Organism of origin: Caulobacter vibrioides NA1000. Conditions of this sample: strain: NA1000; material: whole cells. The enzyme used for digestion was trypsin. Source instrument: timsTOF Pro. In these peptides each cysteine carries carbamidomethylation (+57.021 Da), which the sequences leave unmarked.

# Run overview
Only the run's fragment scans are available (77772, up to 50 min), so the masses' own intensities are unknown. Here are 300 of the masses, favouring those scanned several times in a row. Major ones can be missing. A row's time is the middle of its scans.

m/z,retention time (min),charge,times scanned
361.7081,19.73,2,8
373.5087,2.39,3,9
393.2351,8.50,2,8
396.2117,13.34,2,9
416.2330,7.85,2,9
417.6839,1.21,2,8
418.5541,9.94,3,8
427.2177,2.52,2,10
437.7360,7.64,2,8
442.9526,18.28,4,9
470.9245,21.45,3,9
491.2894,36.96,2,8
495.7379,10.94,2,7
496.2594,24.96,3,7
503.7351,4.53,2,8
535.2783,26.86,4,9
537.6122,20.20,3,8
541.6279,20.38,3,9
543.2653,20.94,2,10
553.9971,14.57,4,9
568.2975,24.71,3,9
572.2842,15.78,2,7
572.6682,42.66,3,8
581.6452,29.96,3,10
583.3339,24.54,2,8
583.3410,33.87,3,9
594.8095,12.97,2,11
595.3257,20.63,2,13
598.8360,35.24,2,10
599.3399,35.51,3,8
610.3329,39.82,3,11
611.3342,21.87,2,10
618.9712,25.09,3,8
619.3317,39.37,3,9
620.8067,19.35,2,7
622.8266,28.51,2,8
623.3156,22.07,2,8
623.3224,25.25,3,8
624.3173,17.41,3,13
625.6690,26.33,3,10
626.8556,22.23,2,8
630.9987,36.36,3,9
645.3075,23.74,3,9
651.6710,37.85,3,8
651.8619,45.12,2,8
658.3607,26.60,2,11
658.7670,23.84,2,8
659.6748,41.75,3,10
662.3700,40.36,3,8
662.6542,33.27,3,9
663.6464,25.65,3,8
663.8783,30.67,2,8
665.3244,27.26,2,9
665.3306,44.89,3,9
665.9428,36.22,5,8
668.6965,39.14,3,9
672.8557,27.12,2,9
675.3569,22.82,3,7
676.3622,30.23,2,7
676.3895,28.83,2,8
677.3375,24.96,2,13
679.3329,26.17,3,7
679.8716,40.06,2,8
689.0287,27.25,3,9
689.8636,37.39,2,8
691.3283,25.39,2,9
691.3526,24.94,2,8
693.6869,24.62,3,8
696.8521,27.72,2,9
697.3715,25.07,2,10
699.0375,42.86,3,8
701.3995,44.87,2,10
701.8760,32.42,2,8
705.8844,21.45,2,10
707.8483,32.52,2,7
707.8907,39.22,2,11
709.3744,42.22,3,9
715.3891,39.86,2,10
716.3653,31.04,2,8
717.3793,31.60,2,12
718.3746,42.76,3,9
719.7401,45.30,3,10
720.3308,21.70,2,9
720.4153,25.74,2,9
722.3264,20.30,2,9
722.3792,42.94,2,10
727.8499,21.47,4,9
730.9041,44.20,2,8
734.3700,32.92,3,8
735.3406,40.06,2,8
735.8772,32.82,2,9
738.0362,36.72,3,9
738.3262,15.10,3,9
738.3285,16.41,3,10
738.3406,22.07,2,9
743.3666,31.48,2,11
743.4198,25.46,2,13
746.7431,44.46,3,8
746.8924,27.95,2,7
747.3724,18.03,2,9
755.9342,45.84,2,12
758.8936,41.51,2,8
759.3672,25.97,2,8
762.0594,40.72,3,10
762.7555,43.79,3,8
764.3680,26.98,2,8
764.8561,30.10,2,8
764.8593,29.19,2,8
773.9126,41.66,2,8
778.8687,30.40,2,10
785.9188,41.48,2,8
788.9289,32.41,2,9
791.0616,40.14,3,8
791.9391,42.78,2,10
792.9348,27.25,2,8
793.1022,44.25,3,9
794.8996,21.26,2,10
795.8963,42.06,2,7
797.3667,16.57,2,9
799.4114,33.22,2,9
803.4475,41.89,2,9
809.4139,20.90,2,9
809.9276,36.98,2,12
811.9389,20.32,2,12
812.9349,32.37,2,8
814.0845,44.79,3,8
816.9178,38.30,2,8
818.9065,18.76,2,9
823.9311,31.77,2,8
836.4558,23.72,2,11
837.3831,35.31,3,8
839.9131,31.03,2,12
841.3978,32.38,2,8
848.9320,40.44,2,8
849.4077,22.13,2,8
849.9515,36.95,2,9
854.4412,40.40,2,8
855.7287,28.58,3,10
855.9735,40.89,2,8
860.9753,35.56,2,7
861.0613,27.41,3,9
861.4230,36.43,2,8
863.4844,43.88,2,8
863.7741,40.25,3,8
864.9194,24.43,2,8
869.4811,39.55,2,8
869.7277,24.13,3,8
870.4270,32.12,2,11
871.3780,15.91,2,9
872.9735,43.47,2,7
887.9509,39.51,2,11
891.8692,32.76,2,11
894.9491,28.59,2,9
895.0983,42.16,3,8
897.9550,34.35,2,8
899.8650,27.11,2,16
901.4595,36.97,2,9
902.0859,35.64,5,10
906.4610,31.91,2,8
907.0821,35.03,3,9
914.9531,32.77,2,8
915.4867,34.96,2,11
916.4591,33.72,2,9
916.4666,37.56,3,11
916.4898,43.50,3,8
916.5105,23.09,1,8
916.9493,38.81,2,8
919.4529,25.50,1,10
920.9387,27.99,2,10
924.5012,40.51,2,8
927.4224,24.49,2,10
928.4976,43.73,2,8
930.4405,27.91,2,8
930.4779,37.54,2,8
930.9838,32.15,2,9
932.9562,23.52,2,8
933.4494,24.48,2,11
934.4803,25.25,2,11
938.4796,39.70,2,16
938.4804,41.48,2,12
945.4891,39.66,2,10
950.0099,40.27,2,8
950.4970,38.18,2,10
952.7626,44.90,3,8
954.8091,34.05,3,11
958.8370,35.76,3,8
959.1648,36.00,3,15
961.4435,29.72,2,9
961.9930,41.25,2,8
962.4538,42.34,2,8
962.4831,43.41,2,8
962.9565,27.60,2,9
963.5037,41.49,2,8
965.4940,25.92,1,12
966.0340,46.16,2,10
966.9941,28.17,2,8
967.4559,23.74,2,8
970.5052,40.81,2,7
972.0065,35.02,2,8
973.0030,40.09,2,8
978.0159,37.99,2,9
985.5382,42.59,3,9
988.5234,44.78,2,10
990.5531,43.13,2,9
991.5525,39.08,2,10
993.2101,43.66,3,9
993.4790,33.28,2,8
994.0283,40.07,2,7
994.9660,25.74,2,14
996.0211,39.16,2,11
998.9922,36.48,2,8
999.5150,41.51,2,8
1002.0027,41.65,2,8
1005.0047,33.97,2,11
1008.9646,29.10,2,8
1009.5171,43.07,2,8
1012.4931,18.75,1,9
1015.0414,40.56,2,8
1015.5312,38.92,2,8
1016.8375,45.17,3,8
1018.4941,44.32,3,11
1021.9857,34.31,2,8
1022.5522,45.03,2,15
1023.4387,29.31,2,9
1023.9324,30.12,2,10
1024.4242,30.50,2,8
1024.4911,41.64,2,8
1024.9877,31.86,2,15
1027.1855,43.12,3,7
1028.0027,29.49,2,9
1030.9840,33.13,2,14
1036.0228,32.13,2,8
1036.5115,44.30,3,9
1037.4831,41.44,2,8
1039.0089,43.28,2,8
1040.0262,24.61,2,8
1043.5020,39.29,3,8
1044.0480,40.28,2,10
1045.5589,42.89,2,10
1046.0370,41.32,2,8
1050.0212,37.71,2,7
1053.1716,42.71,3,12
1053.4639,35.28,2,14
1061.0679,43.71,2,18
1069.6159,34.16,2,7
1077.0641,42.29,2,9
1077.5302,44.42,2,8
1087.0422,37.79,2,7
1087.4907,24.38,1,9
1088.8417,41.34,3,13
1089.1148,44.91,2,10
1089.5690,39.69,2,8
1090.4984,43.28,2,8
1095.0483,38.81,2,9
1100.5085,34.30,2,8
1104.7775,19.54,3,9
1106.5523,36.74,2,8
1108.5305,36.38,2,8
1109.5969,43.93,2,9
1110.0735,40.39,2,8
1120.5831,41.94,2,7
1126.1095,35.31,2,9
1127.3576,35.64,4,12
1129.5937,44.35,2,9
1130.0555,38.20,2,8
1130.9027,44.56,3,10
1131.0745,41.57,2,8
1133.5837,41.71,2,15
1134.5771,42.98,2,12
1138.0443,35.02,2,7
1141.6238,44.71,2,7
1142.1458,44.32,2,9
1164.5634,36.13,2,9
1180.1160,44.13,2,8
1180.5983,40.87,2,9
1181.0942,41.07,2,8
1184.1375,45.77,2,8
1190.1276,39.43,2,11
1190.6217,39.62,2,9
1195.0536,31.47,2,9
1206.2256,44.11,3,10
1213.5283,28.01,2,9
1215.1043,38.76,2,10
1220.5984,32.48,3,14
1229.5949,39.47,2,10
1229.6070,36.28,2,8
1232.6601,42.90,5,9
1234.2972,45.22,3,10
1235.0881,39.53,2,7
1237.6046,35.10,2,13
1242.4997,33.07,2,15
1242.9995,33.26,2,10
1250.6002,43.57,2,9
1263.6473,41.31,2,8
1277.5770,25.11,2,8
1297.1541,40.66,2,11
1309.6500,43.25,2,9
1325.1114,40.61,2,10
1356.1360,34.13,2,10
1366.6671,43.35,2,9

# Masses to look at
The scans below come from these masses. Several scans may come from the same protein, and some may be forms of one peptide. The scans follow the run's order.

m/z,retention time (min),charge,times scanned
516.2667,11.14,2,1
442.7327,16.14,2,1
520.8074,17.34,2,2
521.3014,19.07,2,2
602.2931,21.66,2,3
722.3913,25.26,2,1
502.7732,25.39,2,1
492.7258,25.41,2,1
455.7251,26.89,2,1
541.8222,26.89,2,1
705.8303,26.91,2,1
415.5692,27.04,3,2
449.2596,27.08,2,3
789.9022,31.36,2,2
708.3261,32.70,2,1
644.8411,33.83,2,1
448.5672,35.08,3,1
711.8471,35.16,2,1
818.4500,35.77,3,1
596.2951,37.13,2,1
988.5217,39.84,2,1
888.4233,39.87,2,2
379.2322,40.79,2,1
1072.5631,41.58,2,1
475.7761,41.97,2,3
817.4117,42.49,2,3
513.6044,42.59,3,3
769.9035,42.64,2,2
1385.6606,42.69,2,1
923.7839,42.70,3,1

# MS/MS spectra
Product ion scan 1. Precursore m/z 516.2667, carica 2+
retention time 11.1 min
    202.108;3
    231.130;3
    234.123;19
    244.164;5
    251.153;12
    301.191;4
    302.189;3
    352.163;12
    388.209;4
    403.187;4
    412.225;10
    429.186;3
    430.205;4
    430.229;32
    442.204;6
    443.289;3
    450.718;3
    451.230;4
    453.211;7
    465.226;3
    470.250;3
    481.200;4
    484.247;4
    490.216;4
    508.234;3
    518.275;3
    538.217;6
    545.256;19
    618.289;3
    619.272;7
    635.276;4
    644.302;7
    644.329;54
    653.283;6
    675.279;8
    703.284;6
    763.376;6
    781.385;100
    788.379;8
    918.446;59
Suggested sequence: IHHVDEGPK
Confidence in the match: 0.99
Source protein: Haloalkane dehalogenase (dhmA, B8H3S9)
Explained peaks:
* 244.16 = y2
* 251.15 = b2
* 301.19 = y3
* 352.16 = int HVD
* 388.21 = b3
* 412.23 = y4-H2O
* 430.23 = y4
* 450.72 = y8-H2O++
* 545.26 = y5
* 644.33 = y6
* 763.38 = y7-H2O
* 781.39 = y7
* 788.38 = b7
* 918.45 = y8

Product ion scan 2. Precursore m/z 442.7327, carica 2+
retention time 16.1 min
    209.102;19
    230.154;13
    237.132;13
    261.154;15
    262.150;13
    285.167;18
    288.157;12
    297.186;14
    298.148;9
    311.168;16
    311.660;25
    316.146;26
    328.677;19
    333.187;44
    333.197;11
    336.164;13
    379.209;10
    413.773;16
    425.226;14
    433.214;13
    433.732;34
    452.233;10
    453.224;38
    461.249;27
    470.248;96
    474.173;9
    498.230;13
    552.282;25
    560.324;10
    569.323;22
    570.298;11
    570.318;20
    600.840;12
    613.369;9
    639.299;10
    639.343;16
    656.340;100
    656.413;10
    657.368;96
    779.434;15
Suggested sequence: DLSVHASR
Confidence in the match: 0.99
Source protein: PTS system, N-acetylglucosamine-specific IIBC component (CCNA_00458, A0A0H3C5G3)
Explained peaks:
* 209.10 = int HA
* 237.13 = int VH
* 262.15 = y2
* 288.16 = a3
* 316.15 = b3
* 328.68 = y6++
* 333.19 = y3
* 433.73 = prec-H2O++
* 452.23 = y4-H2O
* 453.22 = y4-NH3
* 470.25 = y4
* 552.28 = b5
* 569.32 = y5
* 656.34 = y6

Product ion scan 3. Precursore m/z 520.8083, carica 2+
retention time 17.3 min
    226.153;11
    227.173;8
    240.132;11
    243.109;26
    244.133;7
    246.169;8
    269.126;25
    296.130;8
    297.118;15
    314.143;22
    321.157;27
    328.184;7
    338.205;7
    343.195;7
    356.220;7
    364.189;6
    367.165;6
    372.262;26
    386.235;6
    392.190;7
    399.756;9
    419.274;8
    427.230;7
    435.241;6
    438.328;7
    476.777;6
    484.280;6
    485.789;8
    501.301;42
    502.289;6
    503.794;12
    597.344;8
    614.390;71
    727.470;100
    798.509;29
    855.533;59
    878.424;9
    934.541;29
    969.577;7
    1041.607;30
Suggested sequence: ANGALIEKPK
Confidence in the match: 0.99
Source protein: Potassium channel protein (CCNA_01688, A0A0H3CA15)
Explained peaks:
* 226.15 = y2-H2O
* 243.11 = b3
* 296.13 = b4-H2O
* 297.12 = b4-NH3
* 314.14 = b4
* 338.21 = int LIE-H2O
* 356.22 = int LIE
* 372.26 = y3
* 399.76 = y7++
* 427.23 = b5
* 476.78 = y9-NH3++
* 484.28 = y4-NH3
* 501.30 = y4
* 614.39 = y5
* 727.47 = y6
* 798.51 = y7
* 855.53 = y8
* 969.58 = y9

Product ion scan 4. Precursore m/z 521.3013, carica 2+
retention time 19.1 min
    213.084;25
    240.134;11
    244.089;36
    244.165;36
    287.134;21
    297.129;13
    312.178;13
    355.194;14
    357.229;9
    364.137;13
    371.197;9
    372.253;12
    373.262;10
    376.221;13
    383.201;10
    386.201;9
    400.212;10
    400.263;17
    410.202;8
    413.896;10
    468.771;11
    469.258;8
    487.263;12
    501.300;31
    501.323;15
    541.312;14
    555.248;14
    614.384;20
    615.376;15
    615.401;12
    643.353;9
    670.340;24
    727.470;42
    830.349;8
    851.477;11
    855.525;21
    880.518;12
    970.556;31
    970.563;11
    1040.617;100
Against scan 3, this peptide measures about 0.99 Da heavier. Recurring here: scan 3's y3, y4, y5, y6 and y8. Moved by the same mass: scan 3's b3 to 244.09, y9 to 970.56.
Suggested sequence: AN[+0.9840]GALIEKPK
Confidence in the match: 0.99
Source protein: Potassium channel protein (CCNA_01688, A0A0H3CA15)
Explained peaks:
* 244.09 = b3
* 244.17 = y2
* 355.19 = int EKP
* 372.25 = y3
* 410.20 = b5-H2O
* 501.30 = y4
* 614.38 = y5
* 670.34 = b7
* 727.47 = y6
* 855.53 = y8
* 970.56 = y9

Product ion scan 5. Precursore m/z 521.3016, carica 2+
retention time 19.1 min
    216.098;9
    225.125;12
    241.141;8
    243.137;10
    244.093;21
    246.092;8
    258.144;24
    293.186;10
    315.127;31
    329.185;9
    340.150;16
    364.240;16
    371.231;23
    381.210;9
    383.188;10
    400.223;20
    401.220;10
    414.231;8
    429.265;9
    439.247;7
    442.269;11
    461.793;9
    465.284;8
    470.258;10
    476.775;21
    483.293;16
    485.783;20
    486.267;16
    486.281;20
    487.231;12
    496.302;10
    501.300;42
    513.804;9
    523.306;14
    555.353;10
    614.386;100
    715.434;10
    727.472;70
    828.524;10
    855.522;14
Same precursor as scan 4 and at about the same time. Shared peaks include that scan's b3, y4, y5, y6 and y8.
Suggested sequence: AN[+0.9840]GALIEKPK
Confidence in the match: 0.99
Source protein: Potassium channel protein (CCNA_01688, A0A0H3CA15)
Explained peaks:
* 216.10 = a3
* 244.09 = b3
* 258.14 = int EK
* 315.13 = b4
* 364.24 = y6++
* 371.23 = int IEK
* 439.25 = b9-H2O++
* 476.78 = y9-H2O++
* 483.29 = y4-H2O
* 485.78 = y9++
* 486.28 = y9++ isotope
* 501.30 = y4
* 614.39 = y5
* 727.47 = y6
* 855.52 = y8

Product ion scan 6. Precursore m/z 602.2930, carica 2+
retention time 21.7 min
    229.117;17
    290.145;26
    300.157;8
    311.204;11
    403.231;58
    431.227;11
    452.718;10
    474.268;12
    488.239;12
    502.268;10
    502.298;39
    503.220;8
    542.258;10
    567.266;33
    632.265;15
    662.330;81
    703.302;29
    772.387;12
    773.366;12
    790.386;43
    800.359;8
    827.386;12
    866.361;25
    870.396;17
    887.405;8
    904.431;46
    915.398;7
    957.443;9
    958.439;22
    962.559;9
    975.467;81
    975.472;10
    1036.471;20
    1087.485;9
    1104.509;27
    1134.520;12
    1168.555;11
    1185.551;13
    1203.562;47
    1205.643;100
Suggested sequence: VEANQCVLDR
Confidence in the match: 0.99
Source protein: Lysozyme inhibitor LprI-like N-terminal domain-containing protein (CC_2991, Q9A452)
Explained peaks:
* 229.12 = b2
* 290.15 = y2
* 300.16 = b3
* 403.23 = y3
* 452.72 = y7++
* 488.24 = y8++
* 502.30 = y4
* 542.26 = b5
* 662.33 = y5
* 773.37 = y6-NH3
* 790.39 = y6
* 887.41 = y7-NH3
* 904.43 = y7
* 958.44 = y8-NH3
* 975.47 = y8
* 1087.49 = y9-NH3
* 1104.51 = y9

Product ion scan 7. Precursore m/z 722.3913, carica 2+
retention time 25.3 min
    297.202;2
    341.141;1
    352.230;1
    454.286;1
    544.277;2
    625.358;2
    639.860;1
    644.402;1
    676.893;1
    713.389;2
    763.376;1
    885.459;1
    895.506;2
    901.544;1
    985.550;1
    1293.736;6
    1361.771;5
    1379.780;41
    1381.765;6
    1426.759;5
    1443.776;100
Suggested sequence: RPAAM[+15.9949]EQLATLAR
Confidence in the match: 0.60
Source protein: Signal recognition particle protein (srp, A0A0H3CCF4), if the peptide is right
Explained peaks:
* 297.20 = a3
* 644.40 = y6
* 713.39 = prec-H2O++
* 1443.78 = prec

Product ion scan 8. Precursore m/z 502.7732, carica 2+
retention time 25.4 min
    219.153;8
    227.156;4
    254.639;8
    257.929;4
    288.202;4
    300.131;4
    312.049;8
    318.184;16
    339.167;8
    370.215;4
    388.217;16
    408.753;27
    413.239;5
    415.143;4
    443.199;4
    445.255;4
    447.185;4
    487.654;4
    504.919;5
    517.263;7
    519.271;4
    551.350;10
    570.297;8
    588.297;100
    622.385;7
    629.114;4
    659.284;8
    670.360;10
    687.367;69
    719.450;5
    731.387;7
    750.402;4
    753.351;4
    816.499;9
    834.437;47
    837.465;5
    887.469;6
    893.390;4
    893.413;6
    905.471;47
Suggested sequence: VAFVAESGPK
Confidence in the match: 0.99
Source protein: Tol-Pal system protein TolB (tolB, Q9A3H4)
Explained peaks:
* 318.18 = b3
* 370.22 = y4-H2O
* 388.22 = y4
* 517.26 = y5
* 570.30 = y6-H2O
* 588.30 = y6
* 687.37 = y7
* 834.44 = y8
* 887.47 = y9-H2O
* 905.47 = y9

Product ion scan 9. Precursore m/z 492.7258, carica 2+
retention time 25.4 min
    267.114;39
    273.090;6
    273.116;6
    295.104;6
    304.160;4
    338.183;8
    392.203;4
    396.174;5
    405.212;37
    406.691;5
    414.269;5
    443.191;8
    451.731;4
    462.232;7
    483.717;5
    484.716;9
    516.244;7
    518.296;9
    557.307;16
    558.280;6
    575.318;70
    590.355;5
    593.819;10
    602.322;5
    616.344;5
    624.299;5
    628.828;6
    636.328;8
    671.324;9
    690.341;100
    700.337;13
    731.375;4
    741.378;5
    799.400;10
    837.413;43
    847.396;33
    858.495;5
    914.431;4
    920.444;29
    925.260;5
Suggested sequence: M[+15.9949]FDGLTER
Confidence in the match: 0.99
Source protein: Signal recognition particle protein (srp, A0A0H3CCF4)
Explained peaks:
* 267.11 = a2
* 304.16 = y2
* 405.21 = y3
* 483.72 = prec-H2O++
* 516.24 = b5-CH4SO
* 518.30 = y4
* 557.31 = y5-H2O
* 575.32 = y5
* 690.34 = y6
* 837.41 = y7

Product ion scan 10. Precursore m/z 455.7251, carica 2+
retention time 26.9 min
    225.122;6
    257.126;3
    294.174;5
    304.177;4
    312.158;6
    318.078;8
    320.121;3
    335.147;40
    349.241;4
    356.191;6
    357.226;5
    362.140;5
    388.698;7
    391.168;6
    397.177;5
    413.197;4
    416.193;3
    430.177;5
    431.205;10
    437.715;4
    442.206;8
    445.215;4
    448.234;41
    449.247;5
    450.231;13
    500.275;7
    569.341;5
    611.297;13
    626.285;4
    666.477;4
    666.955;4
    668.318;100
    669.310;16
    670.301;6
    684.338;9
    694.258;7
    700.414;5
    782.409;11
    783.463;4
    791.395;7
Suggested sequence: ELGYLCR
Confidence in the match: 0.99
Source protein: Potassium channel protein (CCNA_01688, A0A0H3CA15)
Explained peaks:
* 225.12 = b2-H2O
* 335.15 = y2
* 431.21 = y3-NH3
* 445.22 = b4-H2O
* 448.23 = y3
* 611.30 = y4
* 668.32 = y5

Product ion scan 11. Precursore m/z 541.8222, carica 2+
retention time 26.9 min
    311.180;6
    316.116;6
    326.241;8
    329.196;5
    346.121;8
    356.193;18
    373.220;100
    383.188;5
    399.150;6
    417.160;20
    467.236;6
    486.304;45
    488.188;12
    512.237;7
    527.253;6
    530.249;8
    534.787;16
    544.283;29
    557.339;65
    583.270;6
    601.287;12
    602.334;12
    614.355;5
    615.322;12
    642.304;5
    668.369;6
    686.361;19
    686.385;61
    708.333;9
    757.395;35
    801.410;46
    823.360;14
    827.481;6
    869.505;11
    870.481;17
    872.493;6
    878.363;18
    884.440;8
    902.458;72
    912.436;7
Suggested sequence: LVLAAAPSQGR
Confidence in the match: 0.99
Source protein: Probable branched-chain-amino-acid aminotransferase (CCNA_03047, A0A0H3CDT0)
Explained peaks:
* 326.24 = b3
* 527.25 = y5-NH3
* 544.28 = y5
* 615.32 = y6
* 686.36 = y7
* 757.40 = y8
* 870.48 = y9

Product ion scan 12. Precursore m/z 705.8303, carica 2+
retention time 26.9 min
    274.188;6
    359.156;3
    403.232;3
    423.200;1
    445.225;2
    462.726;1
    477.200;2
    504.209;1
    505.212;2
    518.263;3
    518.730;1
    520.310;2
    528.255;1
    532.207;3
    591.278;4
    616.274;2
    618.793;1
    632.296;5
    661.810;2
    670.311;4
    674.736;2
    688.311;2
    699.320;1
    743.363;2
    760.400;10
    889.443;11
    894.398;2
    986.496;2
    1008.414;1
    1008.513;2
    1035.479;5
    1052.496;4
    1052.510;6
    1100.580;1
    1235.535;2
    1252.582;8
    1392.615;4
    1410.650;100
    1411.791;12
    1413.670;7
Suggested sequence: unassigned

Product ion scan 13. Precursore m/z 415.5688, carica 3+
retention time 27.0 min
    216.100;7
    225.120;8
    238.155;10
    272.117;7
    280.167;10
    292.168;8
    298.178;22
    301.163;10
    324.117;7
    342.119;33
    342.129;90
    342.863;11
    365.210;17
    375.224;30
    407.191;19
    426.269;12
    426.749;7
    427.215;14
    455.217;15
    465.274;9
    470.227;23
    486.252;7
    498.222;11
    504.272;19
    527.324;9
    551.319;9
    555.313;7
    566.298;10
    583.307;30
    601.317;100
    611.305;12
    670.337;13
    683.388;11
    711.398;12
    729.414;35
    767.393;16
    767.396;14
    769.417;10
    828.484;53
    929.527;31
Suggested sequence: FAPTVKPEDLK
Confidence in the match: 0.99
Source protein: Glutathione peroxidase (CCNA_01804, A0A0H3C8V1)
Explained peaks:
* 280.17 = int PTV-H2O
* 298.18 = int PTV
* 301.16 = y5++
* 324.12 = int PED-H2O
* 342.13 = int PED
* 342.86 = y9+++
* 365.21 = y6++
* 375.22 = y3
* 426.27 = int PTVK
* 465.27 = y8++
* 470.23 = int KPED
* 486.25 = y4-H2O
* 504.27 = y4
* 583.31 = y5-H2O
* 601.32 = y5
* 711.40 = y6-H2O
* 729.41 = y6
* 828.48 = y7
* 929.53 = y8

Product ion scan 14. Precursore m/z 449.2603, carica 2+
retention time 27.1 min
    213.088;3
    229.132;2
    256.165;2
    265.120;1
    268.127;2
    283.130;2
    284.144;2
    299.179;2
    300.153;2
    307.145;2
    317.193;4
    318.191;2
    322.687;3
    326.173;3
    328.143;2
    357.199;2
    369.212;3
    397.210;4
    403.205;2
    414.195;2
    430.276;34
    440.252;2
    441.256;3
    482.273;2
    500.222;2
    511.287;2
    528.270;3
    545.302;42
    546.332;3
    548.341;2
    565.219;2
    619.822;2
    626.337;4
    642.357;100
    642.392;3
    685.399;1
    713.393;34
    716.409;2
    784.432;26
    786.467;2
Suggested sequence: LAAPDIAAR
Confidence in the match: 0.99
Source protein: 3-methyl-2-oxobutanoate hydroxymethyltransferase (panB, B8GVL8)
Explained peaks:
* 213.09 = int PD
* 229.13 = y2-NH3
* 256.17 = b3
* 299.18 = y3-H2O
* 300.15 = int DIA
* 317.19 = y3
* 357.20 = y7++
* 397.21 = int APDI
* 430.28 = y4
* 440.25 = prec-H2O++
* 545.30 = y5
* 642.36 = y6
* 713.39 = y7
* 784.43 = y8

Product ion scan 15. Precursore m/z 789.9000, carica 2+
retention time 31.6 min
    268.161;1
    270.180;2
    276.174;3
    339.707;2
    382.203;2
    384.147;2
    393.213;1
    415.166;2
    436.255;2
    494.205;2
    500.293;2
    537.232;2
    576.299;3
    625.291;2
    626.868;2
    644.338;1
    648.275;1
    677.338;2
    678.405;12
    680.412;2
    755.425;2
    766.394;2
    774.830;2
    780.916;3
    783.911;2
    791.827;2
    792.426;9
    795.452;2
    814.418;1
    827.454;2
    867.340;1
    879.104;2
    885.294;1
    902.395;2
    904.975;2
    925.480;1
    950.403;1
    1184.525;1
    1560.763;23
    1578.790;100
Suggested sequence: QIADSGVDDSIFRR
Confidence in the match: 0.60
Source protein: Signal recognition particle protein (srp, A0A0H3CCF4), if the peptide is right
Explained peaks:
* 576.30 = y10++
* 625.29 = y11-NH3++
* 678.41 = y5
* 1578.79 = prec

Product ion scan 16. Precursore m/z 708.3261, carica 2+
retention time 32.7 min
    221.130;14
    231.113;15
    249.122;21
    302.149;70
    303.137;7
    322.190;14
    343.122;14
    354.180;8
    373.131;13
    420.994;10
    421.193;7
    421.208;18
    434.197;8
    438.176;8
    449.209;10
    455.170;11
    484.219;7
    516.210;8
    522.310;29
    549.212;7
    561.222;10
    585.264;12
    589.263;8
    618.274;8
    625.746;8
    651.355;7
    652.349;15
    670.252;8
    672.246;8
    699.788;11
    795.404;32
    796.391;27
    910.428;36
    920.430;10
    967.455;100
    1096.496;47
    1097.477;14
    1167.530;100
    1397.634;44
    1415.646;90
Suggested sequence: FTAEGDSGESIFR
Confidence in the match: 0.99
Source protein: TonB-dependent receptor protein (CCNA_00224, A0A0H3C698)
Explained peaks:
* 221.13 = a2
* 231.11 = b2-H2O
* 249.12 = b2
* 302.15 = b3-H2O
* 322.19 = y2
* 421.21 = a4
* 449.21 = b4
* 484.22 = y9++
* 522.31 = y4
* 651.36 = y5
* 795.40 = y7
* 910.43 = y8
* 967.46 = y9
* 1096.50 = y10
* 1167.53 = y11
* 1415.65 = prec

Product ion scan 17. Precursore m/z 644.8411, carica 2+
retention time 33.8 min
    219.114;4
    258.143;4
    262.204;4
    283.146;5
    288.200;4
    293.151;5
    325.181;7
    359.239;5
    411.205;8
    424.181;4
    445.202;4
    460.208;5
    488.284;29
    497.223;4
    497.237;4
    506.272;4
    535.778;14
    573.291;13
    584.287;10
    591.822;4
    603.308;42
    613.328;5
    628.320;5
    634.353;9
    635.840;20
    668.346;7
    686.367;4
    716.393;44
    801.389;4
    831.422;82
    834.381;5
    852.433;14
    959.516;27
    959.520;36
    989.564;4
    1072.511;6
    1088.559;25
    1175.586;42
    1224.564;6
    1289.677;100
Suggested sequence: LSEKDIDEALR
Confidence in the match: 0.99
Source protein: Signal recognition particle protein (srp, A0A0H3CCF4)
Explained peaks:
* 258.14 = int EK
* 288.20 = y2
* 293.15 = y5-H2O++
* 359.24 = y3
* 488.28 = y4
* 535.78 = y9-H2O++
* 573.29 = b5
* 603.31 = y5
* 635.84 = prec-H2O++
* 686.37 = b6
* 716.39 = y6
* 801.39 = b7
* 831.42 = y7
* 959.52 = y8
* 1088.56 = y9
* 1175.59 = y10

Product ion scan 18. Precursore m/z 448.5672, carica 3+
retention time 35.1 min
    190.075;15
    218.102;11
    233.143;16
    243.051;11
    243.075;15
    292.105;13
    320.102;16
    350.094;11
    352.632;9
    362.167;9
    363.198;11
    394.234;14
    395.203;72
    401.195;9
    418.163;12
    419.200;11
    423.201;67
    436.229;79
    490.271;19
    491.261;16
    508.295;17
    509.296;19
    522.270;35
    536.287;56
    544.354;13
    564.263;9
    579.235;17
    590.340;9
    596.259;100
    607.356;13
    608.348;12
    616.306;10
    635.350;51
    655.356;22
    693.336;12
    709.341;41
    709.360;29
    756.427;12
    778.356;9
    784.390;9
Suggested sequence: LDGHIVICGFGR
Confidence in the match: 0.90
Source protein: Potassium channel protein (CCNA_01688, A0A0H3CA15)
Explained peaks:
* 395.20 = a4
* 419.20 = y4-NH3
* 423.20 = b4
* 436.23 = y4
* 536.29 = b5
* 579.24 = y5-NH3
* 596.26 = y5
* 607.36 = a6
* 635.35 = b6
* 709.34 = y6

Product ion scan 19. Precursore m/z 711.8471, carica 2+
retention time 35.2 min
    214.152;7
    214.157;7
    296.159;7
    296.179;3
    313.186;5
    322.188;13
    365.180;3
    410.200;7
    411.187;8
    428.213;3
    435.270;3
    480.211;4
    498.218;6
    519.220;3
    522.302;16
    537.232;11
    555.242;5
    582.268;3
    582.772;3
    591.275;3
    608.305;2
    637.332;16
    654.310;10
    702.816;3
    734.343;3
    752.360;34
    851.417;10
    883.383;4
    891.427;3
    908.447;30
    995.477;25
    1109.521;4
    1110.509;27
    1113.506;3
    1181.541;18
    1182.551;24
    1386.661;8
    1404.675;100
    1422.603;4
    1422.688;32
Suggested sequence: QIADSGVDDSIFR
Confidence in the match: 0.99
Source protein: Signal recognition particle protein (srp, A0A0H3CCF4)
Explained peaks:
* 214.16 = a2
* 296.16 = b3-NH3
* 313.19 = b3
* 322.19 = y2
* 410.20 = b4-H2O
* 411.19 = b4-NH3
* 428.21 = b4
* 435.27 = y3
* 498.22 = b5-NH3
* 522.30 = y4
* 555.24 = b6-NH3
* 582.27 = y11-H2O++
* 582.77 = y11-H2O++ isotope
* 591.28 = y11++
* 637.33 = y5
* 654.31 = b7-NH3
* 734.34 = y6-H2O
* 752.36 = y6
* 851.42 = y7
* 883.38 = b9-H2O
* 891.43 = y8-NH3
* 908.45 = y8
* 995.48 = y9
* 1110.51 = y10
* 1181.54 = y11
* 1182.55 = y11 isotope
* 1422.69 = prec

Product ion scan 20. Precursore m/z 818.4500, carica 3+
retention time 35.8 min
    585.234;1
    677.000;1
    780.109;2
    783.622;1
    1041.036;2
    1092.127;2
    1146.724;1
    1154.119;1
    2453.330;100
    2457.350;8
Suggested sequence: DRPISGVRPTQANIGFQQDLLK
Confidence in the match: 0.60
Source protein: TonB-dependent receptor protein (CCNA_00224, A0A0H3C698), if the peptide is right
Explained peaks:
* 780.11 = y21+++
* 1041.04 = b19++
* 1154.12 = b21++
* 2453.33 = prec

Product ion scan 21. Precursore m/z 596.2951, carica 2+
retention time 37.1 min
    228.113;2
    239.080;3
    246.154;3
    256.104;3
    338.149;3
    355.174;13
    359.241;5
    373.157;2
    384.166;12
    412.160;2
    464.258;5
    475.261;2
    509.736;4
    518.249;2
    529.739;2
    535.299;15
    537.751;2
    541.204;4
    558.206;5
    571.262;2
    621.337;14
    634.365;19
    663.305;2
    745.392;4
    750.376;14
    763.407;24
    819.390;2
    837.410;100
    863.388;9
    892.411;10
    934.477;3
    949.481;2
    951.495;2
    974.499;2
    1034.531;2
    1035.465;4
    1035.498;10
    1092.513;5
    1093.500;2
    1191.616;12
Suggested sequence: VGPSGFSAGGEAR
Confidence in the match: 0.40
Source protein: Lysozyme inhibitor LprI-like N-terminal domain-containing protein (CC_2991, Q9A452), if the peptide is right
Explained peaks:
* 246.15 = y2
* 509.74 = y11-NH3++
* 518.25 = y11++
* 537.75 = y12-H2O++
* 1035.50 = y11
* 1092.51 = y12

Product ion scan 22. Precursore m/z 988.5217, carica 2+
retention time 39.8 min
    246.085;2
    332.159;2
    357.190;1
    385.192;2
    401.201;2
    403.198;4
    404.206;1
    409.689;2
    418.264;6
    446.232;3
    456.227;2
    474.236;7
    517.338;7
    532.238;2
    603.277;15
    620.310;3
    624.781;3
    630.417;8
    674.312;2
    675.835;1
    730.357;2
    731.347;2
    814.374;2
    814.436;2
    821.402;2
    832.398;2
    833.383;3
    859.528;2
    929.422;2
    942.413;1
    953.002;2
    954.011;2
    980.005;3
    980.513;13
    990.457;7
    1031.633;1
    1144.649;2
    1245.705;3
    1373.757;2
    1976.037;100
Suggested sequence: no confident match

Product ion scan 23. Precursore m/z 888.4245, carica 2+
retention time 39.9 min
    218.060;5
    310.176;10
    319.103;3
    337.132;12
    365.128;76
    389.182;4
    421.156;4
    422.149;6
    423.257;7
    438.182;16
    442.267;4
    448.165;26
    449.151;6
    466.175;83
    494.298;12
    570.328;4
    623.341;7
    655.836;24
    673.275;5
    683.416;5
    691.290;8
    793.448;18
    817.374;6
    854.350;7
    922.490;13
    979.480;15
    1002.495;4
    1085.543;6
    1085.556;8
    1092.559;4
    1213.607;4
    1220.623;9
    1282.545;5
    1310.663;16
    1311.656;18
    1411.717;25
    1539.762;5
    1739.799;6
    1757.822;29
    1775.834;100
Suggested sequence: CGFTPQYEGLEALYK
Confidence in the match: 0.99
Source protein: Glutathione peroxidase (CCNA_01804, A0A0H3C8V1)
Explained peaks:
* 218.06 = b2
* 310.18 = y2
* 337.13 = a3
* 365.13 = b3
* 389.18 = int PQY
* 423.26 = y3
* 438.18 = a4
* 448.17 = b4-H2O
* 466.18 = b4
* 494.30 = y4
* 623.34 = y5
* 655.84 = y11++
* 673.28 = b6-H2O
* 691.29 = b6
* 793.45 = y7
* 854.35 = b7
* 922.49 = y8
* 1085.56 = y9
* 1213.61 = y10
* 1282.55 = b11
* 1310.66 = y11
* 1311.66 = y11 isotope
* 1411.72 = y12
* 1775.83 = prec

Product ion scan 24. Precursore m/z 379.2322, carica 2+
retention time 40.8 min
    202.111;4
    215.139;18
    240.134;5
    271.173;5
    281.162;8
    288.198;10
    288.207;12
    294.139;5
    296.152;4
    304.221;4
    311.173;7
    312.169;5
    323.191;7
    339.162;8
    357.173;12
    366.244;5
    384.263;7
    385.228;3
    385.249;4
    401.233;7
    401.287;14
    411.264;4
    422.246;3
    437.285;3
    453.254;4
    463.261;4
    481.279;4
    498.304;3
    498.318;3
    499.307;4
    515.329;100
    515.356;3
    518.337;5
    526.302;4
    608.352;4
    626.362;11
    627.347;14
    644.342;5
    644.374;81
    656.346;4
Suggested sequence: LEGGLRL
Confidence in the match: 0.98
Source protein: TonB-dependent receptor protein (CCNA_00224, A0A0H3C698)
Explained peaks:
* 215.14 = a2
* 271.17 = y2-NH3
* 288.21 = y2
* 339.16 = b4-H2O
* 357.17 = b4
* 384.26 = y3-NH3
* 401.29 = y3
* 498.30 = y5-NH3
* 515.33 = y5
* 608.35 = b6-H2O
* 626.36 = b6
* 627.35 = y6-NH3
* 644.37 = y6

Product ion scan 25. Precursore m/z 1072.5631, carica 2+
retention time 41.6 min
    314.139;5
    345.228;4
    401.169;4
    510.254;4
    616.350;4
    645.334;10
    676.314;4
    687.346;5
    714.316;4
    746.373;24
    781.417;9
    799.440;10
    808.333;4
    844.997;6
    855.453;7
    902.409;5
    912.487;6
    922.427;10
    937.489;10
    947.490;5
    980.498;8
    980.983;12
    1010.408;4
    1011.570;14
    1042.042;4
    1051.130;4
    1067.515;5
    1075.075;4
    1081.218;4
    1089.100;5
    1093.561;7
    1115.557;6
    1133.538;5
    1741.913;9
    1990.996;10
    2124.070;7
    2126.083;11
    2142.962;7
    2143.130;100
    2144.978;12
Suggested sequence: unassigned

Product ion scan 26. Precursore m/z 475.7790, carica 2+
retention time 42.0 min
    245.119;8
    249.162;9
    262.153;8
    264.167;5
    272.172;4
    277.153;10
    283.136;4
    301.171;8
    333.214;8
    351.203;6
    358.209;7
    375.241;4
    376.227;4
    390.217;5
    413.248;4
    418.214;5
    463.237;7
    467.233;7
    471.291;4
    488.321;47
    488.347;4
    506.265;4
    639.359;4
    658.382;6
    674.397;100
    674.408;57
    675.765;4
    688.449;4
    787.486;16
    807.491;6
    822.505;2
Suggested sequence: YLWLLSR
Confidence in the match: 0.99
Source protein: Outer membrane lipoprotein Blc (CCNA_03592, A0A0H3CCL7)
Explained peaks:
* 249.16 = a2
* 262.15 = y2
* 277.15 = b2
* 358.21 = y3-NH3
* 375.24 = y3
* 463.24 = b3
* 471.29 = y4-NH3
* 488.32 = y4
* 674.40 = y5
* 787.49 = y6

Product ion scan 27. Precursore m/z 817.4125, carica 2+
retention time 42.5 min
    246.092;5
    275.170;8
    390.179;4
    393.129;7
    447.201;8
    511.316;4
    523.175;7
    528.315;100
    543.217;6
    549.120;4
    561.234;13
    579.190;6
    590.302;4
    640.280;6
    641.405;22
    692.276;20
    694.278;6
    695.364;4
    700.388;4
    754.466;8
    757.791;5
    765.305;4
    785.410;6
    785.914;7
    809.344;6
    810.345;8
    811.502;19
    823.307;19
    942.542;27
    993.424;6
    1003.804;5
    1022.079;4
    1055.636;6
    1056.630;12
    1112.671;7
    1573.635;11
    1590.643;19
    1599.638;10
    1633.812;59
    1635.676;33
Suggested sequence: MGGM[+15.9949]EGIMGLLPGVQK
Confidence in the match: 0.80
Alternatives: M[+15.9949]GGMEGIMGLLPGVQK [0.20]
Localization is not certain.
Source protein: Signal recognition particle protein (srp, A0A0H3CCF4)
Explained peaks for the leading candidate:
* 246.09 = b3
* 275.17 = y2
* 393.13 = b4
* 528.32 = y5
* 579.19 = b6
* 641.41 = y6
* 692.28 = b7
* 785.41 = prec-CH4SO++
* 785.91 = prec-CH4SO++ isotope
* 811.50 = y8
* 823.31 = b8
* 942.54 = y9
* 993.42 = b10
* 1055.64 = y10
* 1112.67 = y11
* 1633.81 = prec

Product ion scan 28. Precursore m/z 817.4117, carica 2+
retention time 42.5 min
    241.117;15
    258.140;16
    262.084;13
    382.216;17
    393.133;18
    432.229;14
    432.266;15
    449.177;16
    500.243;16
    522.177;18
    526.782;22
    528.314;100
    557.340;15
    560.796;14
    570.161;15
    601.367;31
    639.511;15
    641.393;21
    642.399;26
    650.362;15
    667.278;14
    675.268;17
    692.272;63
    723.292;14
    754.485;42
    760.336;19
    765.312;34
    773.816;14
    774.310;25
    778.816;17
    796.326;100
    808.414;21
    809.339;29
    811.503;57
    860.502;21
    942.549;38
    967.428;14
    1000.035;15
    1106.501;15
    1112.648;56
Suggested sequence: M[+15.9949]GGMEGIMGLLPGVQK
Confidence in the match: 0.80
Alternatives: MGGM[+15.9949]EGIMGLLPGVQK [0.20]
Localization is not certain.
Source protein: Signal recognition particle protein (srp, A0A0H3CCF4)
Explained peaks for the leading candidate:
* 258.14 = y2-NH3
* 262.08 = b3
* 393.13 = b4
* 522.18 = b5
* 528.31 = y5
* 641.39 = y6
* 692.27 = b7
* 754.49 = y7
* 808.41 = prec-H2O++
* 811.50 = y8
* 942.55 = y9
* 1106.50 = b11
* 1112.65 = y11

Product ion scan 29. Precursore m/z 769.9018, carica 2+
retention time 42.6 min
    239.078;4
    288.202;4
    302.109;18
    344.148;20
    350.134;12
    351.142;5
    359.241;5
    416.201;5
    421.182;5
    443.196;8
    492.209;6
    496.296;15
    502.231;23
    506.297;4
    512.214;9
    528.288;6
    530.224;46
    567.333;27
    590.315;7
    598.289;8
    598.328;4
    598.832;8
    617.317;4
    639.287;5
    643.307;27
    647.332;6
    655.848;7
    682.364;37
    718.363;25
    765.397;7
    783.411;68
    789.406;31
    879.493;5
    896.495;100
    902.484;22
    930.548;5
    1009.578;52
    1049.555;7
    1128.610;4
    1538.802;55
Suggested sequence: DIDWLLTDAHALR
Confidence in the match: 0.99
Source protein: Acetyltransferase, GNAT family (CCNA_00859, A0A0H3C7Z7)
Explained peaks:
* 288.20 = y2
* 344.15 = b3
* 359.24 = y3
* 496.30 = y4
* 502.23 = a4
* 512.21 = b4-H2O
* 530.22 = b4
* 567.33 = y5
* 598.33 = y10++
* 643.31 = b5
* 647.33 = y11-NH3++
* 655.85 = y11++
* 682.36 = y6
* 765.40 = y7-H2O
* 783.41 = y7
* 896.50 = y8
* 1009.58 = y9
* 1538.80 = prec
Probably mixed in: AAYDAFIAAMNQVR, 2+, precursor 770.89. Ions: b5 492.21, y6 718.36, y7 789.41, y8 902.48, y9 1049.56

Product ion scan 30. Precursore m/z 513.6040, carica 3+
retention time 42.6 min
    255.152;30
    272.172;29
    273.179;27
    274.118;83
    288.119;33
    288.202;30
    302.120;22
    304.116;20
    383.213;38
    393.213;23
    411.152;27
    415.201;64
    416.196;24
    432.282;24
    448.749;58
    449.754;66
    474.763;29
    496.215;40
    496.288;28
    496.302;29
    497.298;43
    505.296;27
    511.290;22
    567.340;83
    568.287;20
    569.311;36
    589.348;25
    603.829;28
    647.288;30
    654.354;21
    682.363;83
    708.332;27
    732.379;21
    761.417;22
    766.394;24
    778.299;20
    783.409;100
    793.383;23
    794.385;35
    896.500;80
Same neutral mass as scan 29, at another charge and at about the same time. The peaks in common include scan 29's y2, y4, y5, y6, y7 and y8.
Suggested sequence: DIDWLLTDAHALR
Confidence in the match: 0.99
Source protein: Acetyltransferase, GNAT family (CCNA_00859, A0A0H3C7Z7)
Explained peaks:
* 288.12 = int TDA
* 288.20 = y2
* 415.20 = int IDW
* 448.75 = y8++
* 496.29 = y9-H2O++
* 496.30 = y4
* 505.30 = y9++
* 567.34 = y5
* 682.36 = y6
* 766.39 = y7-NH3
* 783.41 = y7
* 896.50 = y8

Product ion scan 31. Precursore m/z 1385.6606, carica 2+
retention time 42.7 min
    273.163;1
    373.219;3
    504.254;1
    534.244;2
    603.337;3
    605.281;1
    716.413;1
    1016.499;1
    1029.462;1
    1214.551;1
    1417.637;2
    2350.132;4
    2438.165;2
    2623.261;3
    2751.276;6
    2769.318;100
Suggested sequence: LAIMDQDGANPQYLTDGSYIVMTPR selected as M+1
Confidence in the match: 0.80
Source protein: Tol-Pal system protein TolB (tolB, Q9A3H4), if the peptide is right
Explained peaks:
* 373.22 = y3
* 504.25 = y4
* 603.34 = y5
* 716.41 = y6
* 1029.46 = b10
* 1417.64 = b13
* 2769.32 = prec

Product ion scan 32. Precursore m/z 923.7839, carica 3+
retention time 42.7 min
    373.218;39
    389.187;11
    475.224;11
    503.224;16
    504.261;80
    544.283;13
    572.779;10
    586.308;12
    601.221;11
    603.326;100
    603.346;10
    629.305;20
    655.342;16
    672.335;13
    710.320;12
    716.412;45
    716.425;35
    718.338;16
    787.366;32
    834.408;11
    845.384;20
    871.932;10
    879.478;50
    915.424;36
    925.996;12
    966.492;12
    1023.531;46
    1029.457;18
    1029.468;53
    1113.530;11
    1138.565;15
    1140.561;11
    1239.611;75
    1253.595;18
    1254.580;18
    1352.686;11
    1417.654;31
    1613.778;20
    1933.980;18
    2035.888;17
Suggested sequence: LAIMDQDGANPQYLTDGSYIVMTPR
Confidence in the match: 0.99
Source protein: Tol-Pal system protein TolB (tolB, Q9A3H4)
Explained peaks:
* 373.22 = y3
* 503.22 = int NPQY
* 504.26 = y4
* 544.28 = b5
* 586.31 = y5-NH3
* 603.33 = y5
* 672.34 = b6
* 716.41 = y6
* 718.34 = int PQYLTD
* 787.37 = b7
* 879.48 = y7
* 915.42 = b9
* 1023.53 = y9
* 1029.47 = b10
* 1113.53 = y20++
* 1138.57 = y10
* 1239.61 = y11
* 1254.58 = b12
* 1352.69 = y12
* 1417.65 = b13
* 1613.78 = b15-H2O
* 2035.89 = b19-H2O

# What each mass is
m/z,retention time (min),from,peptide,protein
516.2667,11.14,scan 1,IHHVDEGPK,dhmA
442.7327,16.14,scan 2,DLSVHASR,"PTS system, N-acetylglucosamine-specific IIBC component (A0A0H3C5G3)"
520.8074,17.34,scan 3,ANGALIEKPK,Potassium channel protein (A0A0H3CA15)
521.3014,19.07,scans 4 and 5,AN[+0.9840]GALIEKPK,Potassium channel protein (A0A0H3CA15)
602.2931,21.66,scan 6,VEANQCVLDR,Lysozyme inhibitor LprI-like N-terminal domain-containing protein (Q9A452)
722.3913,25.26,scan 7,RPAAM[+15.9949]EQLATLAR (uncertain),"srp, if the peptide is right"
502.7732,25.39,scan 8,VAFVAESGPK,tolB
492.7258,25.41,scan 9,M[+15.9949]FDGLTER,srp
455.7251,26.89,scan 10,ELGYLCR,Potassium channel protein (A0A0H3CA15)
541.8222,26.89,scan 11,LVLAAAPSQGR,Probable branched-chain-amino-acid aminotransferase (A0A0H3CDT0)
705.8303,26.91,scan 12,unlabelled,-
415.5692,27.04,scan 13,FAPTVKPEDLK,Glutathione peroxidase (A0A0H3C8V1)
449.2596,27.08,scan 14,LAAPDIAAR,panB
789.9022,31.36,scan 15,QIADSGVDDSIFRR (uncertain),"srp, if the peptide is right"
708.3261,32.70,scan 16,FTAEGDSGESIFR,TonB-dependent receptor protein (A0A0H3C698)
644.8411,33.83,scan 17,LSEKDIDEALR,srp
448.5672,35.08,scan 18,LDGHIVICGFGR,Potassium channel protein (A0A0H3CA15)
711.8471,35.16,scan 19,QIADSGVDDSIFR,srp
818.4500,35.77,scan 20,DRPISGVRPTQANIGFQQDLLK (uncertain),"TonB-dependent receptor protein (A0A0H3C698), if the peptide is right"
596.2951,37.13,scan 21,VGPSGFSAGGEAR (only a guess),"Lysozyme inhibitor LprI-like N-terminal domain-containing protein (Q9A452), if the peptide is right"
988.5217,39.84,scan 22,unlabelled,-
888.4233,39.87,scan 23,CGFTPQYEGLEALYK,Glutathione peroxidase (A0A0H3C8V1)
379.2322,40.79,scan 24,LEGGLRL,TonB-dependent receptor protein (A0A0H3C698)
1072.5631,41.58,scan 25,unlabelled,-
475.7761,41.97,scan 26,YLWLLSR,Outer membrane lipoprotein Blc (A0A0H3CCL7)
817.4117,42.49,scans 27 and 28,MGGM[+15.9949]EGIMGLLPGVQK (site uncertain),srp
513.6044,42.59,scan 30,DIDWLLTDAHALR,"Acetyltransferase, GNAT family (A0A0H3C7Z7)"
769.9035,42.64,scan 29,DIDWLLTDAHALR,"Acetyltransferase, GNAT family (A0A0H3C7Z7)"
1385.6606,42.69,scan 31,LAIMDQDGANPQYLTDGSYIVMTPR selected as M+1 (uncertain),"tolB, if the peptide is right"
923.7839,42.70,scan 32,LAIMDQDGANPQYLTDGSYIVMTPR,tolB

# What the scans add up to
- Scans 3, 4, 5, 10 and 18: 3 peptides of Potassium channel protein (CCNA_01688, A0A0H3CA15). These scans cover residues 117-128, 159-165 and 311-320 of its 347 residues.
- Scans 8 and 32: 2 peptides of Tol-Pal system protein TolB (tolB, Q9A3H4). These scans cover residues 167-176 and 183-207 of its 432 residues. Scan 31 may belong here too.
- Scans 9, 17, 19, 27 and 28: 4 peptides of Signal recognition particle protein (srp, A0A0H3CCF4). These scans cover residues 1-8, 22-32, 344-359 and 363-375 of its 508 residues. Scans 7 and 15 may belong here too.
- Scans 13 and 23: 2 peptides of Glutathione peroxidase (CCNA_01804, A0A0H3C8V1). These scans cover residues 37-51 and 143-153 of its 160 residues.
- Scans 16 and 24: 2 peptides of TonB-dependent receptor protein (CCNA_00224, A0A0H3C698). These scans cover residues 316-328 and 395-401 of its 681 residues. Scan 20 may belong here too.